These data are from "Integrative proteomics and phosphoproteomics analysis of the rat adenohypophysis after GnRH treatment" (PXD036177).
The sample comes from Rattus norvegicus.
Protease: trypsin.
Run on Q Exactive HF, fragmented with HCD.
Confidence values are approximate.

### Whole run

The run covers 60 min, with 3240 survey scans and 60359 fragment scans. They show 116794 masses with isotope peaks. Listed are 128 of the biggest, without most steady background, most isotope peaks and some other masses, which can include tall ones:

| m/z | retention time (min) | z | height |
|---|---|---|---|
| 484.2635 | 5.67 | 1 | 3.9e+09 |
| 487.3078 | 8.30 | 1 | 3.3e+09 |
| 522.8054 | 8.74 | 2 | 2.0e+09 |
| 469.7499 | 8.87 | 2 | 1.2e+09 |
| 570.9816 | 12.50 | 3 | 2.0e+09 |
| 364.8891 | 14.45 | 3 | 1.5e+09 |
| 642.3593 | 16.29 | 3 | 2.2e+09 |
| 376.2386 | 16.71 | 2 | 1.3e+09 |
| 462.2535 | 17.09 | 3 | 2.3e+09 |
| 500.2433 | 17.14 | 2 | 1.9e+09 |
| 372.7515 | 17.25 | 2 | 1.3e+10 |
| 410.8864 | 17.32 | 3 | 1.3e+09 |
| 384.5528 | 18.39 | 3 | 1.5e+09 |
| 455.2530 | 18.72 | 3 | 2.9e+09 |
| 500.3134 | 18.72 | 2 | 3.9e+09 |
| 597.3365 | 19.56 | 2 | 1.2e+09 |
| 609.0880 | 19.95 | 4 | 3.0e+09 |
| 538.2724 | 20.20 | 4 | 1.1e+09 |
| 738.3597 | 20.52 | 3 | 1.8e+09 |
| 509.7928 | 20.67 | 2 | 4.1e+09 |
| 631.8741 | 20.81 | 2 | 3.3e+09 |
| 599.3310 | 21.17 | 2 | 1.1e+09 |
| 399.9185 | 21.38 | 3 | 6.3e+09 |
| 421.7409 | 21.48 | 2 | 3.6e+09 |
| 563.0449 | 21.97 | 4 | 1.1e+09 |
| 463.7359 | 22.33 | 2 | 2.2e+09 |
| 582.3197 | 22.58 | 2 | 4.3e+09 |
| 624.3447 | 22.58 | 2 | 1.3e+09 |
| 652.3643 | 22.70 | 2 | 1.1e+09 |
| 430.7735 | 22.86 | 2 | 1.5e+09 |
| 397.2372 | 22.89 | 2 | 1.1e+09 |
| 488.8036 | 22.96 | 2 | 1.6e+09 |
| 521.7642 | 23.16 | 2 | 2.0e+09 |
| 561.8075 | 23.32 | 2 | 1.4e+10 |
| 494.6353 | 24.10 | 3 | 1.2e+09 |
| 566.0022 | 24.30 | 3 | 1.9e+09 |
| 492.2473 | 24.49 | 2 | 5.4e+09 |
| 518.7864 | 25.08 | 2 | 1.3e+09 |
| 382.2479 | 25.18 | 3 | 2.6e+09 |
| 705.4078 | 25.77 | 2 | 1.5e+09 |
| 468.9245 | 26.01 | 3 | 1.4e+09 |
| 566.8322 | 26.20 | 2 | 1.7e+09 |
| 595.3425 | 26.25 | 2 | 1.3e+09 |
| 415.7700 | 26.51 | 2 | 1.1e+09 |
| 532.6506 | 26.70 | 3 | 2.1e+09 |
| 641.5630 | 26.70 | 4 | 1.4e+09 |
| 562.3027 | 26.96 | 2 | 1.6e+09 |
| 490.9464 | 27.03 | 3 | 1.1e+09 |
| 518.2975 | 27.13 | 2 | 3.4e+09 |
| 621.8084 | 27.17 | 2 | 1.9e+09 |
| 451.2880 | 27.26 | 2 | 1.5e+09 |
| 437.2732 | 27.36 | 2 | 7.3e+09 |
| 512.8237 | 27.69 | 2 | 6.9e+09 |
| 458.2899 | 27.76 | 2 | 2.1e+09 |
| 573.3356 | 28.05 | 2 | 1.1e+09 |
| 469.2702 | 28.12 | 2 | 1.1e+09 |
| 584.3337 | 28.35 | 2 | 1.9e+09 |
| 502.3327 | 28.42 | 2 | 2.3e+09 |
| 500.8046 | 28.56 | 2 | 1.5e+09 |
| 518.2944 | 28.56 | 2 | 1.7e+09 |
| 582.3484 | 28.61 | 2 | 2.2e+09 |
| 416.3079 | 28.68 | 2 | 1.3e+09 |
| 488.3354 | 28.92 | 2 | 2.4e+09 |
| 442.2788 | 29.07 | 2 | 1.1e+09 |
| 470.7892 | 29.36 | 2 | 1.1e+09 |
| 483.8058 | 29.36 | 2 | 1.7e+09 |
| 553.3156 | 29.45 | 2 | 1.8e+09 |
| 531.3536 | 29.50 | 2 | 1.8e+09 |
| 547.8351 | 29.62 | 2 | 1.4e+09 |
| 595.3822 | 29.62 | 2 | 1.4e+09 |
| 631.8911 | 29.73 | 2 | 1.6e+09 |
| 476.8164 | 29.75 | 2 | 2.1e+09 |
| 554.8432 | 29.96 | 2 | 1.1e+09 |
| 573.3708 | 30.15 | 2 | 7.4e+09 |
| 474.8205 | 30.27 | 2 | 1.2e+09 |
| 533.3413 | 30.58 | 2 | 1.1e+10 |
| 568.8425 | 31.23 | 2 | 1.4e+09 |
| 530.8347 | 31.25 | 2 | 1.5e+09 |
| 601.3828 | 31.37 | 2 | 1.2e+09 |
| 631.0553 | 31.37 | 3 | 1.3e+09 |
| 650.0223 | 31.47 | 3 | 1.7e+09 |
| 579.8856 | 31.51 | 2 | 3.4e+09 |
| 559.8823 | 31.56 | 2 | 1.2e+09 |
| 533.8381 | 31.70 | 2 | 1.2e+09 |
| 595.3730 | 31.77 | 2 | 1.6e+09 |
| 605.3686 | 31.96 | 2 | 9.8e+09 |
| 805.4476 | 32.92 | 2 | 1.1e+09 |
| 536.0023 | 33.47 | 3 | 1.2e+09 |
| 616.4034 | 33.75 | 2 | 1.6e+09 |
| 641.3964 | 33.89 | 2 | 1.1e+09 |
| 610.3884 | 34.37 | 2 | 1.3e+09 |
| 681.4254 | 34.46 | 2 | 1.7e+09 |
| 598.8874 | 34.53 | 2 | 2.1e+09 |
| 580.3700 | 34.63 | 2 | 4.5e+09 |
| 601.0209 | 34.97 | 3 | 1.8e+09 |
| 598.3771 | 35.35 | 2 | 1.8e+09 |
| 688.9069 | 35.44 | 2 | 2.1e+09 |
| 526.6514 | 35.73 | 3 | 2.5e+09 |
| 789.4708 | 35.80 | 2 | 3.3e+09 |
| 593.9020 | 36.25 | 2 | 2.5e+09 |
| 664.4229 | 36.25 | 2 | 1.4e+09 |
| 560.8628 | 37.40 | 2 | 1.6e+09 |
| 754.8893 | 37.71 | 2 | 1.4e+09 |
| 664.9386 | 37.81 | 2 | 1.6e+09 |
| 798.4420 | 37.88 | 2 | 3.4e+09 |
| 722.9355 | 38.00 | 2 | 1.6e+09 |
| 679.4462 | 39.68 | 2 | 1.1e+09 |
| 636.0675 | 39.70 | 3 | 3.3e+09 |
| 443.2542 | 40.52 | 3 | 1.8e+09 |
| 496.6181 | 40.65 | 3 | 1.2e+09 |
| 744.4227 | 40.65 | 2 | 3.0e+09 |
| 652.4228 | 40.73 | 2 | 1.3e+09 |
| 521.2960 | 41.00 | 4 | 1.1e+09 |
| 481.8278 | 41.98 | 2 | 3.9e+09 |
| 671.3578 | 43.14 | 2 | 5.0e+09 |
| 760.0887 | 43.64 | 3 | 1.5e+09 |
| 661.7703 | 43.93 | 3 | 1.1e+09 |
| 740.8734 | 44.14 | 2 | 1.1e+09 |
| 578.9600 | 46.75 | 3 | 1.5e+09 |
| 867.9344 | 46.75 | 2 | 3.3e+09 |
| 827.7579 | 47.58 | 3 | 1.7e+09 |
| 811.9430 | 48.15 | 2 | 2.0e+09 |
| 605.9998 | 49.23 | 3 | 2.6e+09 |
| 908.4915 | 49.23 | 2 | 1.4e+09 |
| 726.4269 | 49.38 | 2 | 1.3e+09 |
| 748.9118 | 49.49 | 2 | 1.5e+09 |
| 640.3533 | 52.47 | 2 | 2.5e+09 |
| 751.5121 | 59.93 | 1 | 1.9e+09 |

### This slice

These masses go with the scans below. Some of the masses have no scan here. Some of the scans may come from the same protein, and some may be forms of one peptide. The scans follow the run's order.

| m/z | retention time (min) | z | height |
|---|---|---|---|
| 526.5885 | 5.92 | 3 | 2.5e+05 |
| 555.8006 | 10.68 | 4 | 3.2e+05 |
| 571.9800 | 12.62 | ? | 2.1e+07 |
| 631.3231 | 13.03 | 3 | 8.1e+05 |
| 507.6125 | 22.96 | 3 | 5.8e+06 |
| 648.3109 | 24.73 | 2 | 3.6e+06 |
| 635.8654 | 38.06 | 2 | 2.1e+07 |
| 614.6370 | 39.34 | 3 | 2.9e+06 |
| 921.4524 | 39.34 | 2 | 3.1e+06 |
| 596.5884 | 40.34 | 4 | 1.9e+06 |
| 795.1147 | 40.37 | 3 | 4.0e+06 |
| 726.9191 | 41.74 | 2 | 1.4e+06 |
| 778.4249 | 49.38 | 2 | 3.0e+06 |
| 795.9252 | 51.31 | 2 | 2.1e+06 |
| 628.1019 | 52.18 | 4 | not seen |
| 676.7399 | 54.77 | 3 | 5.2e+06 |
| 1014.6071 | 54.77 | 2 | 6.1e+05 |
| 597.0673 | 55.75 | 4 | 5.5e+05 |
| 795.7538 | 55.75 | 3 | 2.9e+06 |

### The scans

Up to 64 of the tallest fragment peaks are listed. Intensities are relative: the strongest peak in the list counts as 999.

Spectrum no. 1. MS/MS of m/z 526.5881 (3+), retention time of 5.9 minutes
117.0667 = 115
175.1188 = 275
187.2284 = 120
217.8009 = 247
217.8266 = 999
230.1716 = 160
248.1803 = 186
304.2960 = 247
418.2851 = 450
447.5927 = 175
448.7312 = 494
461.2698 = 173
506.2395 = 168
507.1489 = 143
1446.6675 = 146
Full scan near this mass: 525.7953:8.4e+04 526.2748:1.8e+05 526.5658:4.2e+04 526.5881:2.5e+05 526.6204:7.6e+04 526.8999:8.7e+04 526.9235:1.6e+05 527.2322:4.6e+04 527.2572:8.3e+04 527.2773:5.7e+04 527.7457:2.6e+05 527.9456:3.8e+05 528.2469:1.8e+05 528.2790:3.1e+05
Annotated peaks: -
Proposed peptides: no confident match

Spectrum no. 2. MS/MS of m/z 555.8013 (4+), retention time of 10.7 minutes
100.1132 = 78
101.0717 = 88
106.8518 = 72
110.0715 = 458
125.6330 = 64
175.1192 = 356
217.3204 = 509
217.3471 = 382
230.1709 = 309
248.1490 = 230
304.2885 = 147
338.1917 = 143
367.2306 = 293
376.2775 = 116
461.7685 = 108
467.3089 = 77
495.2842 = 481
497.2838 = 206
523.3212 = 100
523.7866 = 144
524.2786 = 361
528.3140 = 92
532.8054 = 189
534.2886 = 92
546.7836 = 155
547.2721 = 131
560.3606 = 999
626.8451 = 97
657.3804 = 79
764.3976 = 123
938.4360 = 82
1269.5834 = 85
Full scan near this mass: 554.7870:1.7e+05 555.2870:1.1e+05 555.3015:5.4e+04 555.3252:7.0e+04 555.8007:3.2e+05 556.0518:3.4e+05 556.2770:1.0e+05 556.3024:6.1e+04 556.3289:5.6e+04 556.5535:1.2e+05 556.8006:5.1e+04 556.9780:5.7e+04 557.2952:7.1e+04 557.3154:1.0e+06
Annotated peaks:
ion	m/z
Q immonium	101.0717
H immonium	110.0715
whole tag	230.1709
b(2)^2	248.1490
b(4)-H2O^2	338.1917
b(1)	367.2306
y(1)	376.2775
y(7)^2	461.7685
b(2)	495.2842
y(8)^2	497.2838
y(9)^2	532.8054
y(3)	560.3606
y(11)^2	626.8451
y(14)^2	764.3976
Proposed peptides: {"[+229.1629]-HQPTSTSSTAAGPAHPSK[+229.1629]": 0.99}

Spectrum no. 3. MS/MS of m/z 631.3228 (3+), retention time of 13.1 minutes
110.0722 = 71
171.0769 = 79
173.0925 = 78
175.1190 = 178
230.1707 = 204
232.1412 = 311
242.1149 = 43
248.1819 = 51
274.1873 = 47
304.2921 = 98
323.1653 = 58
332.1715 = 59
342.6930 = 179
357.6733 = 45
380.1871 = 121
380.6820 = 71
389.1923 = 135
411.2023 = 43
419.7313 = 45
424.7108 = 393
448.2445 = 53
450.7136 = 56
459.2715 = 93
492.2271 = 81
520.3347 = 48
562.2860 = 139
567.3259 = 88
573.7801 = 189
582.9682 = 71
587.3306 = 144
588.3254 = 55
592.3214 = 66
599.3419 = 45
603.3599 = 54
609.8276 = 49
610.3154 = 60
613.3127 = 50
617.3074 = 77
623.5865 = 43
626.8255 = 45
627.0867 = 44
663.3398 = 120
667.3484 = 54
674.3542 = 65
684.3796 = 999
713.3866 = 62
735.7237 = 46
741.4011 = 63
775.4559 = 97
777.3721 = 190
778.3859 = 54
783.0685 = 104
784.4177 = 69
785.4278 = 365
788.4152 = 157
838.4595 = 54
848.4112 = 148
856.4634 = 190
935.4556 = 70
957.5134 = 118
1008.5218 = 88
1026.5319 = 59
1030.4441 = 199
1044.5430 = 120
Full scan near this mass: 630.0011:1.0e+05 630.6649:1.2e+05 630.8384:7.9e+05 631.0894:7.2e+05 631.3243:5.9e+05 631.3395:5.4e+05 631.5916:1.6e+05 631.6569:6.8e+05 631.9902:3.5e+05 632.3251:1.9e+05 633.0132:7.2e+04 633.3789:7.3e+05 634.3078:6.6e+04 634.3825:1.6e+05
Annotated peaks:
ion	m/z
int. TA	173.0925
y(1)	175.1190
whole tag	230.1707
y(2)	274.1873
y(6)^2	342.6930
int. PQGQ	411.2023
y(8)-H2O^2	419.7313
b(2)	448.2445
y(4)	459.2715
b(3)	562.2860
y(5)	587.3306
b(4)	663.3398
y(6)-NH3	667.3484
y(6)	684.3796
b(5)	777.3721
b(6)-CH4SO	784.4177
y(7)	785.4278
y(8)-H2O	838.4595
b(6)	848.4112
y(8)	856.4634
y(9)	957.5134
y(10)-H2O	1026.5319
y(10)	1044.5430
Proposed peptides: {"[+229.1629]-M[+15.9949]ANTNASTATPQGQVR": 0.99}

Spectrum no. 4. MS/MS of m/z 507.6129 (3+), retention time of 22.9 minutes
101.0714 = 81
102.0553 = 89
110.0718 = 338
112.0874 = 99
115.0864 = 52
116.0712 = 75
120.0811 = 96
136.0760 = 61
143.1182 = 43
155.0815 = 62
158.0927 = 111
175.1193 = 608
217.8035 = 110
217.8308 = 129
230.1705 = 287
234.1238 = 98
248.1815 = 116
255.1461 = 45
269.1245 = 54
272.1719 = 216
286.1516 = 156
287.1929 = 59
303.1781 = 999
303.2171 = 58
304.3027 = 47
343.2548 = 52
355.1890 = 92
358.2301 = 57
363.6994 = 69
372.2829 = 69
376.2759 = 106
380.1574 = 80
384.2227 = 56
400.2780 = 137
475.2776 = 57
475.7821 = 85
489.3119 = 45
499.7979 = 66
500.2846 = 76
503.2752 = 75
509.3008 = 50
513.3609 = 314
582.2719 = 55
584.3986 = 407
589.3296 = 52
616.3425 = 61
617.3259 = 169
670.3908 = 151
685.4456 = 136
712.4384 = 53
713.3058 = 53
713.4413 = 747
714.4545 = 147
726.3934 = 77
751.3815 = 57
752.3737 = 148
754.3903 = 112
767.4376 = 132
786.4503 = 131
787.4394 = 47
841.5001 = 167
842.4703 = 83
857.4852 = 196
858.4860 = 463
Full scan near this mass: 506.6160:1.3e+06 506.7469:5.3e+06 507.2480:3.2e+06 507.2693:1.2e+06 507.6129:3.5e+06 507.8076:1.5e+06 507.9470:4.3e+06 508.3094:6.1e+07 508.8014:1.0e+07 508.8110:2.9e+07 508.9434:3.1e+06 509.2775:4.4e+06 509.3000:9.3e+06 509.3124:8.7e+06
Annotated peaks:
ion	m/z
E immonium	102.0553
H immonium	110.0718
R-NH3 immonium	112.0874
y(1)-NH3	158.0927
y(1)	175.1193
whole tag	230.1705
y(2)-NH3	255.1461
y(2)	272.1719
b(1)	343.2548
y(7)^2	384.2227
y(4)	500.2846
b(2)	503.2752
a(3)	589.3296
b(3)	617.3259
y(6)	670.3908
a(4)	726.3934
b(4)	754.3903
y(7)	767.4376
Proposed peptides: {"[+229.1629]-IC[+57.0215]NHPGLVEPR": 0.99}

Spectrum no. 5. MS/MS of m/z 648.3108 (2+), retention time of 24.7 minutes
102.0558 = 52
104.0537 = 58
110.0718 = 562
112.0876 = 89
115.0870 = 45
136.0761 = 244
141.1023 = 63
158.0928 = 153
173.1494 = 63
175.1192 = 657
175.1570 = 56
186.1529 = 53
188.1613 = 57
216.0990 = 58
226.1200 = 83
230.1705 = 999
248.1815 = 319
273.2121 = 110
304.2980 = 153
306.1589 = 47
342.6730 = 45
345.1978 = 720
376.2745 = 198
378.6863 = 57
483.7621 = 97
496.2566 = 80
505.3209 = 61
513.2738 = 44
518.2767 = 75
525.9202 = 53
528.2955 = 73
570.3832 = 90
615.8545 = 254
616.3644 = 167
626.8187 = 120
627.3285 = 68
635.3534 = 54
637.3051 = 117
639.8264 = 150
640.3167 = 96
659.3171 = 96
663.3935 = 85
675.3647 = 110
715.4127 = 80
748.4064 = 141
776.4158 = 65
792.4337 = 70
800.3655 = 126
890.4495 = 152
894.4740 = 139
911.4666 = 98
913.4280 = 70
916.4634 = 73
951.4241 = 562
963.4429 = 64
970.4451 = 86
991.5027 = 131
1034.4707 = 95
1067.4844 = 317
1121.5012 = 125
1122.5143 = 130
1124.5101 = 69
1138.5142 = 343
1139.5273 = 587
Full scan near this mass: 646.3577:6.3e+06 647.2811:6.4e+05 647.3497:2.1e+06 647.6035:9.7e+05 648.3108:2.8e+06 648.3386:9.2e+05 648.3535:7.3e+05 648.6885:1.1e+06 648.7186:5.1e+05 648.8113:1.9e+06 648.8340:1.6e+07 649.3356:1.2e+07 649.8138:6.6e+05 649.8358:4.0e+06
Annotated peaks:
ion	m/z
E immonium	102.0558
R-NH3 immonium	112.0876
Y immonium	136.0761
y(1)-NH3	158.0928
y(1)	175.1192
whole tag	230.1705
b(1)	345.1978
y(4)	496.2566
b(3)	637.3051
y(5)	659.3171
b(4)	800.3655
y(7)	951.4241
b(6)	1034.4707
b(7)	1121.5012
b(7) iso1	1122.5143
Proposed peptides: {"[+229.1629]-N[+0.9840]YEYYASR": 0.99}

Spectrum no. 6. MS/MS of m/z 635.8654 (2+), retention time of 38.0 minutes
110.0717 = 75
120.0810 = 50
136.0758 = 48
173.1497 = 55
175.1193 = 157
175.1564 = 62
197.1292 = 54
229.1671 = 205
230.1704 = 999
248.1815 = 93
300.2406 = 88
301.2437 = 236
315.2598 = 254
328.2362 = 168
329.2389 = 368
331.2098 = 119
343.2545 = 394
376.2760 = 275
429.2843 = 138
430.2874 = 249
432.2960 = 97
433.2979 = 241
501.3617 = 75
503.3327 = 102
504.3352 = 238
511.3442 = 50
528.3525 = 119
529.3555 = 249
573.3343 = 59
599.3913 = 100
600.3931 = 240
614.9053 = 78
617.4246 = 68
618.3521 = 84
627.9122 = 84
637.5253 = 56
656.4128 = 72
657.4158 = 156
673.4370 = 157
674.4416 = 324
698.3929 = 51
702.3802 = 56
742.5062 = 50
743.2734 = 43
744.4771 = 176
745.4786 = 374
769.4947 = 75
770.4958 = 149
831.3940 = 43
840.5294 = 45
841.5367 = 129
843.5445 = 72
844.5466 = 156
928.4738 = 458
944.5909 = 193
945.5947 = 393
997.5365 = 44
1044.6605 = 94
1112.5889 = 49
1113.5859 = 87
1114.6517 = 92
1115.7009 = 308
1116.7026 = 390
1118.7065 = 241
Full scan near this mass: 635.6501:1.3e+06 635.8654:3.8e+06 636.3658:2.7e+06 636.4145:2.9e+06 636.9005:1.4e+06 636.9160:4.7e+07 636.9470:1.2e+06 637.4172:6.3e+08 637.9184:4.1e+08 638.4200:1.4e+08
Annotated peaks:
ion	m/z
y(1)	175.1193
whole tag	230.1704
a(1)	315.2598
y(3)	331.2098
b(1)	343.2545
y(5)	573.3343
b(4)	698.3929
y(6)	702.3802
y(8)	928.4738
b(7)	997.5365
Proposed peptides: {"[+229.1629]-IPEELEGVR": 0.99}

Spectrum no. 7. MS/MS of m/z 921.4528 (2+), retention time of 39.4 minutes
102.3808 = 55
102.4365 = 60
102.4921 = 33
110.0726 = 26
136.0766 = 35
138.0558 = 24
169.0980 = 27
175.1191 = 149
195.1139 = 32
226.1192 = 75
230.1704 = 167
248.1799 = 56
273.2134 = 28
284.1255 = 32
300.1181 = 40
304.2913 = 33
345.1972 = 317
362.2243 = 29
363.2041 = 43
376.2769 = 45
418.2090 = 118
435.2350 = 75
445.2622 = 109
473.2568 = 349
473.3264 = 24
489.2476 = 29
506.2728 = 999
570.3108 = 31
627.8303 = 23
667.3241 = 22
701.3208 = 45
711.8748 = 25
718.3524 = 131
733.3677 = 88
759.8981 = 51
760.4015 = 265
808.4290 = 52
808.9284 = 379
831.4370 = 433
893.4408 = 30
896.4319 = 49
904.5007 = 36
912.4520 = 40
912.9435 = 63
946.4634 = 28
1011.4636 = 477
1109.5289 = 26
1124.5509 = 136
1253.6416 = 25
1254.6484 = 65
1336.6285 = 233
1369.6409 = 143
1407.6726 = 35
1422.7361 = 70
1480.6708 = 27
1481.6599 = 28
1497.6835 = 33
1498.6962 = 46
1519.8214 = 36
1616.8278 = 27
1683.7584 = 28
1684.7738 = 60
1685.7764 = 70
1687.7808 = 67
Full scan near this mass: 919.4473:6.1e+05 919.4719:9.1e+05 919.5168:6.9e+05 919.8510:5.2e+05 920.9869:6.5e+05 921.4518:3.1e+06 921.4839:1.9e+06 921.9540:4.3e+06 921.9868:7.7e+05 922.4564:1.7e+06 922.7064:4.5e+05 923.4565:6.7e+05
Annotated peaks:
ion	m/z
Y immonium	136.0766
int. AP	169.0980
y(1)	175.1191
int. QP	226.1192
whole tag	230.1704
int. PDA	284.1255
b(1)	345.1972
y(3)-NH3	418.2090
y(3)	435.2350
a(2)	445.2622
b(2)	473.2568
y(4)-NH3	489.2476
y(4)	506.2728
b(3)	570.3108
y(6)-NH3	701.3208
y(6)	718.3524
b(4)	733.3677
y(7)	831.4370
b(5)	896.4319
precursor-H2O^2	912.4520
precursor-NH3^2	912.9435
y(8)	946.4634
b(6)	1011.4636
y(9)	1109.5289
b(7)	1124.5509
b(9)	1336.6285
y(11)	1369.6409
b(10)	1407.6726
y(12)-NH3	1480.6708
Proposed peptides: {"[+229.1629]-DQPYYDIPDAPYR": 0.99}

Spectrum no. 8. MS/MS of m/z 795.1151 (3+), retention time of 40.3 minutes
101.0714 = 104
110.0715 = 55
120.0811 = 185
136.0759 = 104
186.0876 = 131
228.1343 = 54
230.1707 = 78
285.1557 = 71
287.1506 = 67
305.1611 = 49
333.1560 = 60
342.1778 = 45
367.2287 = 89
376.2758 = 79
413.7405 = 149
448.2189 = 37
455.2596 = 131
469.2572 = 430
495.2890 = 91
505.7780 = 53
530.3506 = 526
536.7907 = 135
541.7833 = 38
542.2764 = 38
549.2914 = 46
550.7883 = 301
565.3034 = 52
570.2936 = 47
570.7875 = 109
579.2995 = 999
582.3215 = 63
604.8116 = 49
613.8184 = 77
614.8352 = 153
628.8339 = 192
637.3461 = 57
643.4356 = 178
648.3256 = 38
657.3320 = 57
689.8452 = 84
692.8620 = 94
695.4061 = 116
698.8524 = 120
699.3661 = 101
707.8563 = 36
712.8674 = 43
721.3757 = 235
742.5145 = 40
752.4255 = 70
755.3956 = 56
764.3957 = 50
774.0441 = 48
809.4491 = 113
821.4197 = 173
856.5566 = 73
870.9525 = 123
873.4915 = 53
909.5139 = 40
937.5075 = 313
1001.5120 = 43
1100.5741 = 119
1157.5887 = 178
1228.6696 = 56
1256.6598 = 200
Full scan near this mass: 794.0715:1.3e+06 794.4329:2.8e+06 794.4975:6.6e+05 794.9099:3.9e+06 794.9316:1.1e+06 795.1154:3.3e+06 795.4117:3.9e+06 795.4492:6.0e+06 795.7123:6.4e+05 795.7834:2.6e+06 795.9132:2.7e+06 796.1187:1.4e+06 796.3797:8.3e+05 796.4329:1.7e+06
Annotated peaks:
ion	m/z
H immonium	110.0715
whole tag	230.1707
y(1)	376.2758
b(7)^2	505.7780
y(3)	530.3506
b(8)^2	549.2914
b(9)-H2O^2	604.8116
b(9)^2	613.8184
y(4)	643.4356
b(10)-H2O^2	648.3256
b(10)^2	657.3320
b(11)-H2O^2	698.8524
b(11)^2	707.8563
b(12)-H2O^2	755.3956
b(12)^2	764.3957
b(13)^2	821.4197
y(6)	856.5566
b(14)^2	870.9525
b(6)	873.4915
Proposed peptides: {"[+229.1629]-ISVTNEHSESTLNVLPGK[+229.1629]": 0.99}

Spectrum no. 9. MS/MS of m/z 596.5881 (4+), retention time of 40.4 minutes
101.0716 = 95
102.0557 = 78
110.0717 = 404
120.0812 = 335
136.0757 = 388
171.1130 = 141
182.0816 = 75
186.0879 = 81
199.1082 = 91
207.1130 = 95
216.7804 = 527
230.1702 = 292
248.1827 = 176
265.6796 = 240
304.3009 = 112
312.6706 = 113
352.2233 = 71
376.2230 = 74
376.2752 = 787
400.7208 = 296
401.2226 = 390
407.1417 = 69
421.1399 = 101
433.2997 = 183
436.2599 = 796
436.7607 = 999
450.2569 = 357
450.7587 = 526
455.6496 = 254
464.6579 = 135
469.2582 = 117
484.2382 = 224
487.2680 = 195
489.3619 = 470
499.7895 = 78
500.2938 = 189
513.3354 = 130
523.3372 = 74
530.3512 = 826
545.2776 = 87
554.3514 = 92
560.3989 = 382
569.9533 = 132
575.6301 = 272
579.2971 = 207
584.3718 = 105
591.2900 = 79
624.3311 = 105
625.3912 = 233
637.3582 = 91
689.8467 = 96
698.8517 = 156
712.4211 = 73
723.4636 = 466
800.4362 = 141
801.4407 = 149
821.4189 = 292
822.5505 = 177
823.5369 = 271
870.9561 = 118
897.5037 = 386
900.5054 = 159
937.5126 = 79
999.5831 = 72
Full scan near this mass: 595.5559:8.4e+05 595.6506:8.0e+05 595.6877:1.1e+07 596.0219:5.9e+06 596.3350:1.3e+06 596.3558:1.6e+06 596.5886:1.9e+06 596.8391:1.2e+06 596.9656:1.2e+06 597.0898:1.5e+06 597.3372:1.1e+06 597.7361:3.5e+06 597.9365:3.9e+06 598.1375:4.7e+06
The same neutral mass as scan 8, at another charge and at about the same time. Recurring here: that scan's b(13)^2, b(14)^2, y(1) and y(3).
Annotated peaks:
ion	m/z
E immonium	102.0557
H immonium	110.0717
whole tag	230.1702
y(3)^2	265.6796
y(1)	376.2752
y(2)	433.2997
y(3)	530.3512
b(11)-H2O^2	698.8517
b(13)^2	821.4189
b(14)^2	870.9561
Proposed peptides: {"[+229.1629]-ISVTNEHSESTLNVLPGK[+229.1629]": 0.90}

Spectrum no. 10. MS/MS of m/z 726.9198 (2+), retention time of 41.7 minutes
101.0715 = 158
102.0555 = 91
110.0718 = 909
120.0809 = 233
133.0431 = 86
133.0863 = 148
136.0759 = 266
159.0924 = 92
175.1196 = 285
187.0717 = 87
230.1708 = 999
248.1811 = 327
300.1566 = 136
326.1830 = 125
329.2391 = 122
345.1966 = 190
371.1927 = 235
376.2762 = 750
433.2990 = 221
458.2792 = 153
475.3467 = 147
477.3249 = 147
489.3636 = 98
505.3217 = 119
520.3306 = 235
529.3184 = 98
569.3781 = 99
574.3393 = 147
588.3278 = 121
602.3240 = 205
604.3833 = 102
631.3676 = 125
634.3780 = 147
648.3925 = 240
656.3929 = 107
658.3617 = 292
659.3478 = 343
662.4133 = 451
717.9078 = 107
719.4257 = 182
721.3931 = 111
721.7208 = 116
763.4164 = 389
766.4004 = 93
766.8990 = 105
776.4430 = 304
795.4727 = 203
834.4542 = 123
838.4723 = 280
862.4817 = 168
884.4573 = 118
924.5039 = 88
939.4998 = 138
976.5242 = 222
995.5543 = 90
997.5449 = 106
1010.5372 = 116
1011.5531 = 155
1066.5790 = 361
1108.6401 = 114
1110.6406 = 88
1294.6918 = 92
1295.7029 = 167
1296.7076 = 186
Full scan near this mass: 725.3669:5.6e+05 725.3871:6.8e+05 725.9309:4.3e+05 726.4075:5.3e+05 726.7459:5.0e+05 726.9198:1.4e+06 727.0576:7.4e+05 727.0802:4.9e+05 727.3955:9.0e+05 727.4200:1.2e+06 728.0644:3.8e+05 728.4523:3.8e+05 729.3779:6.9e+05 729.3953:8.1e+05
Annotated peaks:
ion	m/z
E immonium	102.0555
y(1)	175.1196
whole tag	230.1708
y(3)-NH3	326.1830
b(1)	345.1966
b(2)	458.2792
b(3)	529.3184
y(5)	569.3781
b(4)	658.3617
precursor-H2O^2	717.9078
y(7)	795.4727
b(6)	884.4573
y(8)	924.5039
y(9)	995.5543
b(7)	997.5449
y(10)	1108.6401
b(8)	1110.6406
Proposed peptides: {"[+229.1629]-DLAEPELLPAR": 0.99}

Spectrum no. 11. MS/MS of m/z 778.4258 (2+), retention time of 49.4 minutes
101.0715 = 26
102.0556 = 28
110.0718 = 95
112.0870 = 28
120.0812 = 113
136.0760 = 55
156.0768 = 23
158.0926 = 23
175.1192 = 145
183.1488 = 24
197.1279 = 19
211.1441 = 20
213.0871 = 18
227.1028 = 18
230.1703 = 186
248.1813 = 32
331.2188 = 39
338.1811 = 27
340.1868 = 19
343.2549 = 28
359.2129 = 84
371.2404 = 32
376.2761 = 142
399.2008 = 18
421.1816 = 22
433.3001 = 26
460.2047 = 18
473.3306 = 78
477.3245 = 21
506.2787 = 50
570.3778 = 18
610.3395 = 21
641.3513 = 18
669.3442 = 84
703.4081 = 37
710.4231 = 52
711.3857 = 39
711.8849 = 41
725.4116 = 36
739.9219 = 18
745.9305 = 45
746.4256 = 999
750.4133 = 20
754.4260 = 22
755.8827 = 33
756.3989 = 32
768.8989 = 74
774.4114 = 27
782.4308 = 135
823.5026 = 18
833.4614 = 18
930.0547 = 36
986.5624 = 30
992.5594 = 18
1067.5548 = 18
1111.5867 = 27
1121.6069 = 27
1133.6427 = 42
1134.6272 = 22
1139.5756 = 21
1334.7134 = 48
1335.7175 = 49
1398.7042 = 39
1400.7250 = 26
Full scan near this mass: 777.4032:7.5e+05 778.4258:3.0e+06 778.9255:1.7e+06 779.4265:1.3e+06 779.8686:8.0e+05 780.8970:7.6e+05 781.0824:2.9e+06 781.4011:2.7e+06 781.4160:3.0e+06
Annotated peaks:
ion	m/z
E immonium	102.0556
R-NH3 immonium	112.0870
F immonium	120.0812
Y immonium	136.0760
y(1)-NH3	158.0926
y(1)	175.1192
whole tag	230.1703
a(1)	331.2188
int. PLE	340.1868
b(1)	359.2129
y(3)-CH4SO	371.2404
b(2)	506.2787
a(3)	641.3513
b(3)	669.3442
y(6)-CH4SO	710.4231
precursor-CH4SO^2	746.4256
y(6)-H2O	756.3989
y(6)	774.4114
b(4)	782.4308
y(7)-CH4SO	823.5026
y(8)-CH4SO	986.5624
b(6)	992.5594
b(7)	1121.6069
Proposed peptides: {"[+229.1629]-EFYIPLEM[+15.9949]LR": 0.99}

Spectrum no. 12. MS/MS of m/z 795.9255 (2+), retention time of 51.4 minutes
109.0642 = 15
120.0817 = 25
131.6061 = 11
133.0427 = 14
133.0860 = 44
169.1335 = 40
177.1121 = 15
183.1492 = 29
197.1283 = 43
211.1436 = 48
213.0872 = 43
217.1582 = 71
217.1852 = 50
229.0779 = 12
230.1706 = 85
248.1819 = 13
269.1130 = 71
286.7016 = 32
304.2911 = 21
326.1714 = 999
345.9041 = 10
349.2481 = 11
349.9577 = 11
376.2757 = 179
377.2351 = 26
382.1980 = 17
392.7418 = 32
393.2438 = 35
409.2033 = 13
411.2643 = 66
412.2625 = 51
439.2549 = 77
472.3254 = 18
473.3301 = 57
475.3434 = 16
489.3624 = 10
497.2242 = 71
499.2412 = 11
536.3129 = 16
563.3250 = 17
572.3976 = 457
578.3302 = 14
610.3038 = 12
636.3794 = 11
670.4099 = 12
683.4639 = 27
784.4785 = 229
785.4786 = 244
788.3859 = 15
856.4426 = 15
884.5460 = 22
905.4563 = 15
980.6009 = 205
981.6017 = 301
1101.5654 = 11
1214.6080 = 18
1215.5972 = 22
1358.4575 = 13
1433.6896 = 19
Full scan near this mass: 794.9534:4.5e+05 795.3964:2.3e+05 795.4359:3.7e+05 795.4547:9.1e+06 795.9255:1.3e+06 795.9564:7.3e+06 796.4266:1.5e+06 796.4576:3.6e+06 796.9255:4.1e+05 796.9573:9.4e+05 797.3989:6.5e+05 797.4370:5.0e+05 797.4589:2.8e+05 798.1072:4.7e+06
Annotated peaks:
ion	m/z
F immonium	120.0817
whole tag	230.1706
a(1)	349.2481
y(1)	376.2757
b(1)	377.2351
b(2)	563.3250
y(3)	578.3302
a(3)	636.3794
y(5)	856.4426
y(8)	1214.6080
Proposed peptides: {"[+229.1629]-FWTAMFSDK[+229.1629]": 0.90}

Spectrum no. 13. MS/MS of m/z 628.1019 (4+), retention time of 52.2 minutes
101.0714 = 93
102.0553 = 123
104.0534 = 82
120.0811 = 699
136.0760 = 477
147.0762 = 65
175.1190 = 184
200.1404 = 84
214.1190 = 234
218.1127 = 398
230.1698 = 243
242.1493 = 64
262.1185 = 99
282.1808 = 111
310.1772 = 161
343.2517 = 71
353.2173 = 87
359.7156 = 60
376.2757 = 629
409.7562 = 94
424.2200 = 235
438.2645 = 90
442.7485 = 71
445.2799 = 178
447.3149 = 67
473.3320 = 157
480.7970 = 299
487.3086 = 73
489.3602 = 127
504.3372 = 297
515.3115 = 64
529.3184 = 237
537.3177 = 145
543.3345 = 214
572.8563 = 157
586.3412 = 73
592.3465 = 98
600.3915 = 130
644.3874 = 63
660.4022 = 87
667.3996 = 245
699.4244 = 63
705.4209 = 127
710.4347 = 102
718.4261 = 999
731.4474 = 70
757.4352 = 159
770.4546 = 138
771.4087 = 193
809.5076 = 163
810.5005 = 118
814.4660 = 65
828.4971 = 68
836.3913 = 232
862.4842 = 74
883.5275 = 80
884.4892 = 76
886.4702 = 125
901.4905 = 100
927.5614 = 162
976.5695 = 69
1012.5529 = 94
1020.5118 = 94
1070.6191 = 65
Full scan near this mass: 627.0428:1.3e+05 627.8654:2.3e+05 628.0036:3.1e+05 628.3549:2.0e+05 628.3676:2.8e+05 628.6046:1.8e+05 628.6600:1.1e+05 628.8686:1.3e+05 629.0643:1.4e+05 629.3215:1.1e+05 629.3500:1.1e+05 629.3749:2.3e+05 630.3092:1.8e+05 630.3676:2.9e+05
Annotated peaks:
ion	m/z
Q immonium	101.0714
E immonium	102.0553
F immonium	120.0811
Y immonium	136.0760
whole tag	230.1698
b(5)^2	353.2173
y(1)	376.2757
b(6)^2	409.7562
b(2)	438.2645
b(7)^2	445.2799
b(8)^2	480.7970
y(2)-NH3	487.3086
y(2)	504.3372
b(10)^2	572.8563
b(4)	592.3465
y(3)	667.3996
b(5)	705.4209
y(4)	814.4660
y(5)-NH3	884.4892
y(5)	901.4905
Proposed peptides: {"[+229.1629]-HAPGLIAALAYETASFYQK[+229.1629]": 0.99}

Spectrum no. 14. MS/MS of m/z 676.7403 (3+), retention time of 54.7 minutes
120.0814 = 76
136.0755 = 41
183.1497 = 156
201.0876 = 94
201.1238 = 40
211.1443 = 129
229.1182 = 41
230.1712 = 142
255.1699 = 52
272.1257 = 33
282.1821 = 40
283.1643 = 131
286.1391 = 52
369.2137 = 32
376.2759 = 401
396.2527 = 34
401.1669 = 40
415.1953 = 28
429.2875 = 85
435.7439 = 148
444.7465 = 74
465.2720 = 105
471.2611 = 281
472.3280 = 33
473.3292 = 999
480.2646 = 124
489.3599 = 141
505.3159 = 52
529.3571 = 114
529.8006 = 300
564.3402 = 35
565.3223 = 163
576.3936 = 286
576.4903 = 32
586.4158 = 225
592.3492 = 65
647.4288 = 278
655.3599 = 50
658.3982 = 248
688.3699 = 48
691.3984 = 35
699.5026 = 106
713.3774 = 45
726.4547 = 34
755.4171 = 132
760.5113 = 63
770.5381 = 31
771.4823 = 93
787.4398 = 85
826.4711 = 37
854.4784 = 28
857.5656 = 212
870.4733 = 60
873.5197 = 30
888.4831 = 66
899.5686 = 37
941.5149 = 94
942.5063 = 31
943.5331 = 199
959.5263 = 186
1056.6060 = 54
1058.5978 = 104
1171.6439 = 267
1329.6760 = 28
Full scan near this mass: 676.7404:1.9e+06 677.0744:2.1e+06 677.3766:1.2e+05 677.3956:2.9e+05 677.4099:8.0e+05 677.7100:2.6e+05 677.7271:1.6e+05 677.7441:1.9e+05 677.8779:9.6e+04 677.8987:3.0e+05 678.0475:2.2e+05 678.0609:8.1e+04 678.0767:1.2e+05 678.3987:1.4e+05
Annotated peaks:
ion	m/z
whole tag	230.1712
int. AEA	272.1257
y(1)	376.2759
y(2)	473.3292
y(3)	586.4158
b(4)	688.3699
y(4)	699.5026
y(5)	770.5381
b(5)	787.4398
b(6)-H2O	870.4733
b(6)	888.4831
y(6)	899.5686
b(7)-H2O	941.5149
b(7)	959.5263
b(8)	1058.5978
Proposed peptides: {"[+229.1629]-DITEVTAVAEAILPK[+229.1629]": 0.99}

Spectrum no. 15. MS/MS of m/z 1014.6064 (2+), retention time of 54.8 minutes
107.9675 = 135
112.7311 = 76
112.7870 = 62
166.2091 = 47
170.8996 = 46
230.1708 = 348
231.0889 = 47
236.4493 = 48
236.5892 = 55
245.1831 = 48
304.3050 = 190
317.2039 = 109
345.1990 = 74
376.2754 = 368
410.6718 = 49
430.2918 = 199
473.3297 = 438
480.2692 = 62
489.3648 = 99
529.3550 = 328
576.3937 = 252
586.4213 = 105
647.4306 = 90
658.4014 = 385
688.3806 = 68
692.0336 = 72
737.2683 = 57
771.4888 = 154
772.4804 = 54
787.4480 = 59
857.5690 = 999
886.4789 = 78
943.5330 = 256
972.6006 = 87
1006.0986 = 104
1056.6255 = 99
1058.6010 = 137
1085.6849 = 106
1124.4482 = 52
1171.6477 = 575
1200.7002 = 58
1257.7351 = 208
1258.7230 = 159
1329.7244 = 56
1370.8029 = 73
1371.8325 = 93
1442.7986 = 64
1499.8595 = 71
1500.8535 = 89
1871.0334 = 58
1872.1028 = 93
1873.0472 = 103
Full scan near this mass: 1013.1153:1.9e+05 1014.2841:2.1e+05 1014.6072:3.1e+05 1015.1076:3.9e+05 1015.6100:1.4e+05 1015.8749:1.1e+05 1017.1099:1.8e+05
Same neutral mass as scan 14, in a different charge state and at about the same time. Shared peaks include that scan's b(4), b(5), b(8), y(1), y(2) and y(3).
Annotated peaks:
ion	m/z
whole tag	230.1708
a(1)	317.2039
b(1)	345.1990
y(1)	376.2754
a(2)	430.2918
y(2)	473.3297
y(3)	586.4213
b(4)	688.3806
b(5)	787.4480
precursor-NH3^2	1006.0986
b(8)	1058.6010
b(11)	1329.7244
b(12)	1442.7986
Proposed peptides: {"[+229.1629]-DITEVTAVAEAILPK[+229.1629]": 0.99}

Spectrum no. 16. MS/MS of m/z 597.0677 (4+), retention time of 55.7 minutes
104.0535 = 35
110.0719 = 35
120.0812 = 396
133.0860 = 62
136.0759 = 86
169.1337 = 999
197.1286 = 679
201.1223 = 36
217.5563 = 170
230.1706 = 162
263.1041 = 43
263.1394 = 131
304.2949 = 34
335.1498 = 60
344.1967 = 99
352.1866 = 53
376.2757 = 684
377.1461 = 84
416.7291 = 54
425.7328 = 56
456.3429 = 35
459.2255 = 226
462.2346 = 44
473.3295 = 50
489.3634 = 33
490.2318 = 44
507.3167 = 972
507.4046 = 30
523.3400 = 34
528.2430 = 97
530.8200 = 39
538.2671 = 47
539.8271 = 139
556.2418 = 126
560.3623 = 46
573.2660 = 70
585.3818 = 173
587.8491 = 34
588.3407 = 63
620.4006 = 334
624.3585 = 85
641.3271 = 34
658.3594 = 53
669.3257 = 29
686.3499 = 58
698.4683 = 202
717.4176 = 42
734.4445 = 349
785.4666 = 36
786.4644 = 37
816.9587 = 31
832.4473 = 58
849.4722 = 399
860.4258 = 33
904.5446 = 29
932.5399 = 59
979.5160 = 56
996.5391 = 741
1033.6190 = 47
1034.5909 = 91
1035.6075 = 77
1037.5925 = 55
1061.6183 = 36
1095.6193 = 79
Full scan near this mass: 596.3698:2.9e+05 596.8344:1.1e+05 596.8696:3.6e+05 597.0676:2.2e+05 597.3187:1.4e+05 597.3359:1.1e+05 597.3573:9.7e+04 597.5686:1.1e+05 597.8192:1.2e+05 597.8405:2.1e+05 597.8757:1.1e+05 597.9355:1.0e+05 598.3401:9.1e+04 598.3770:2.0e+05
Annotated peaks:
ion	m/z
M immonium	104.0535
F immonium	120.0812
whole tag	230.1706
y(1)	376.2757
y(5)-H2O^2	416.7291
y(5)^2	425.7328
b(2)	456.3429
y(3)-CH4SO	560.3623
b(3)	585.3818
y(3)	624.3585
b(4)	698.4683
y(5)-CH4SO	786.4644
y(5)-H2O	832.4473
a(7)	1033.6190
b(7)	1061.6183
Proposed peptides: {"[+229.1629]-LLELFTDLSC[+57.0215]NPETM[+15.9949]K[+229.1629]": 0.90}

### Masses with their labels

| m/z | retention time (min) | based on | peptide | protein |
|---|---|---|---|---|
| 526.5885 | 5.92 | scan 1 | no label | - |
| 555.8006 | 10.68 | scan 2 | [+229.1629]-HQPTSTSSTAAGPAHPSK[+229.1629] | Ep400 |
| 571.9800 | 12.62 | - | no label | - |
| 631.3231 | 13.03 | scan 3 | [+229.1629]-M[+15.9949]ANTNASTATPQGQVR | Ep400 |
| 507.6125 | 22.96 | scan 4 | [+229.1629]-IC[+57.0215]NHPGLVEPR | Ep400 |
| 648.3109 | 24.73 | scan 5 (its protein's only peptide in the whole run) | [+229.1629]-N[+0.9840]YEYYASR | Bpnt1 (rests on one peptide) |
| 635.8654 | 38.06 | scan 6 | [+229.1629]-IPEELEGVR | Pi4ka |
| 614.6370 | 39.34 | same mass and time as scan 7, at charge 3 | [+229.1629]-DQPYYDIPDAPYR | Pi4ka |
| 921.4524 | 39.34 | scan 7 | [+229.1629]-DQPYYDIPDAPYR | Pi4ka |
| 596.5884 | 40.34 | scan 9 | [+229.1629]-ISVTNEHSESTLNVLPGK[+229.1629] | Pi4ka |
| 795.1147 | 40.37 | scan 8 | [+229.1629]-ISVTNEHSESTLNVLPGK[+229.1629] | Pi4ka |
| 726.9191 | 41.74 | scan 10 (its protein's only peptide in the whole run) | [+229.1629]-DLAEPELLPAR | Znhit2 (rests on one peptide) |
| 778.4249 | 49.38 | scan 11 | [+229.1629]-EFYIPLEM[+15.9949]LR | Pi4ka |
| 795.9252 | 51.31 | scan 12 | [+229.1629]-FWTAMFSDK[+229.1629] | Pi4ka |
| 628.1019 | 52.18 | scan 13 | [+229.1629]-HAPGLIAALAYETASFYQK[+229.1629] | Brox |
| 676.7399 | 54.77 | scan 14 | [+229.1629]-DITEVTAVAEAILPK[+229.1629] | Ep400 |
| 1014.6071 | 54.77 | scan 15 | [+229.1629]-DITEVTAVAEAILPK[+229.1629] | Ep400 |
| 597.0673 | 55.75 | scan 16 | [+229.1629]-LLELFTDLSC[+57.0215]NPETM[+15.9949]K[+229.1629] | Brox |
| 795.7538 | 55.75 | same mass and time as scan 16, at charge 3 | [+229.1629]-LLELFTDLSC[+57.0215]NPETM[+15.9949]K[+229.1629] | Brox |

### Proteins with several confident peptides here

- Scans 2, 3, 4, 14 and 15: 4 peptides of E1A-binding protein p400 (Ep400, A0A0G2JU09). These scans cover residues 1055-1069, 1366-1376, 1487-1502 and 1535-1552 of its 3152 residues.
- Scans 6, 7, 8, 9, 11 and 12: 5 peptides of Phosphatidylinositol 4-kinase alpha (Pi4ka, O08662). These scans cover residues 213-221, 315-324, 532-549, 1022-1034 and 1404-1412 of its 2096 residues.
- Scans 13 and 16: 2 peptides of BRO1 domain-containing protein BROX (Brox, Q4V8K5). These scans cover residues 43-58 and 204-222 of its 411 residues.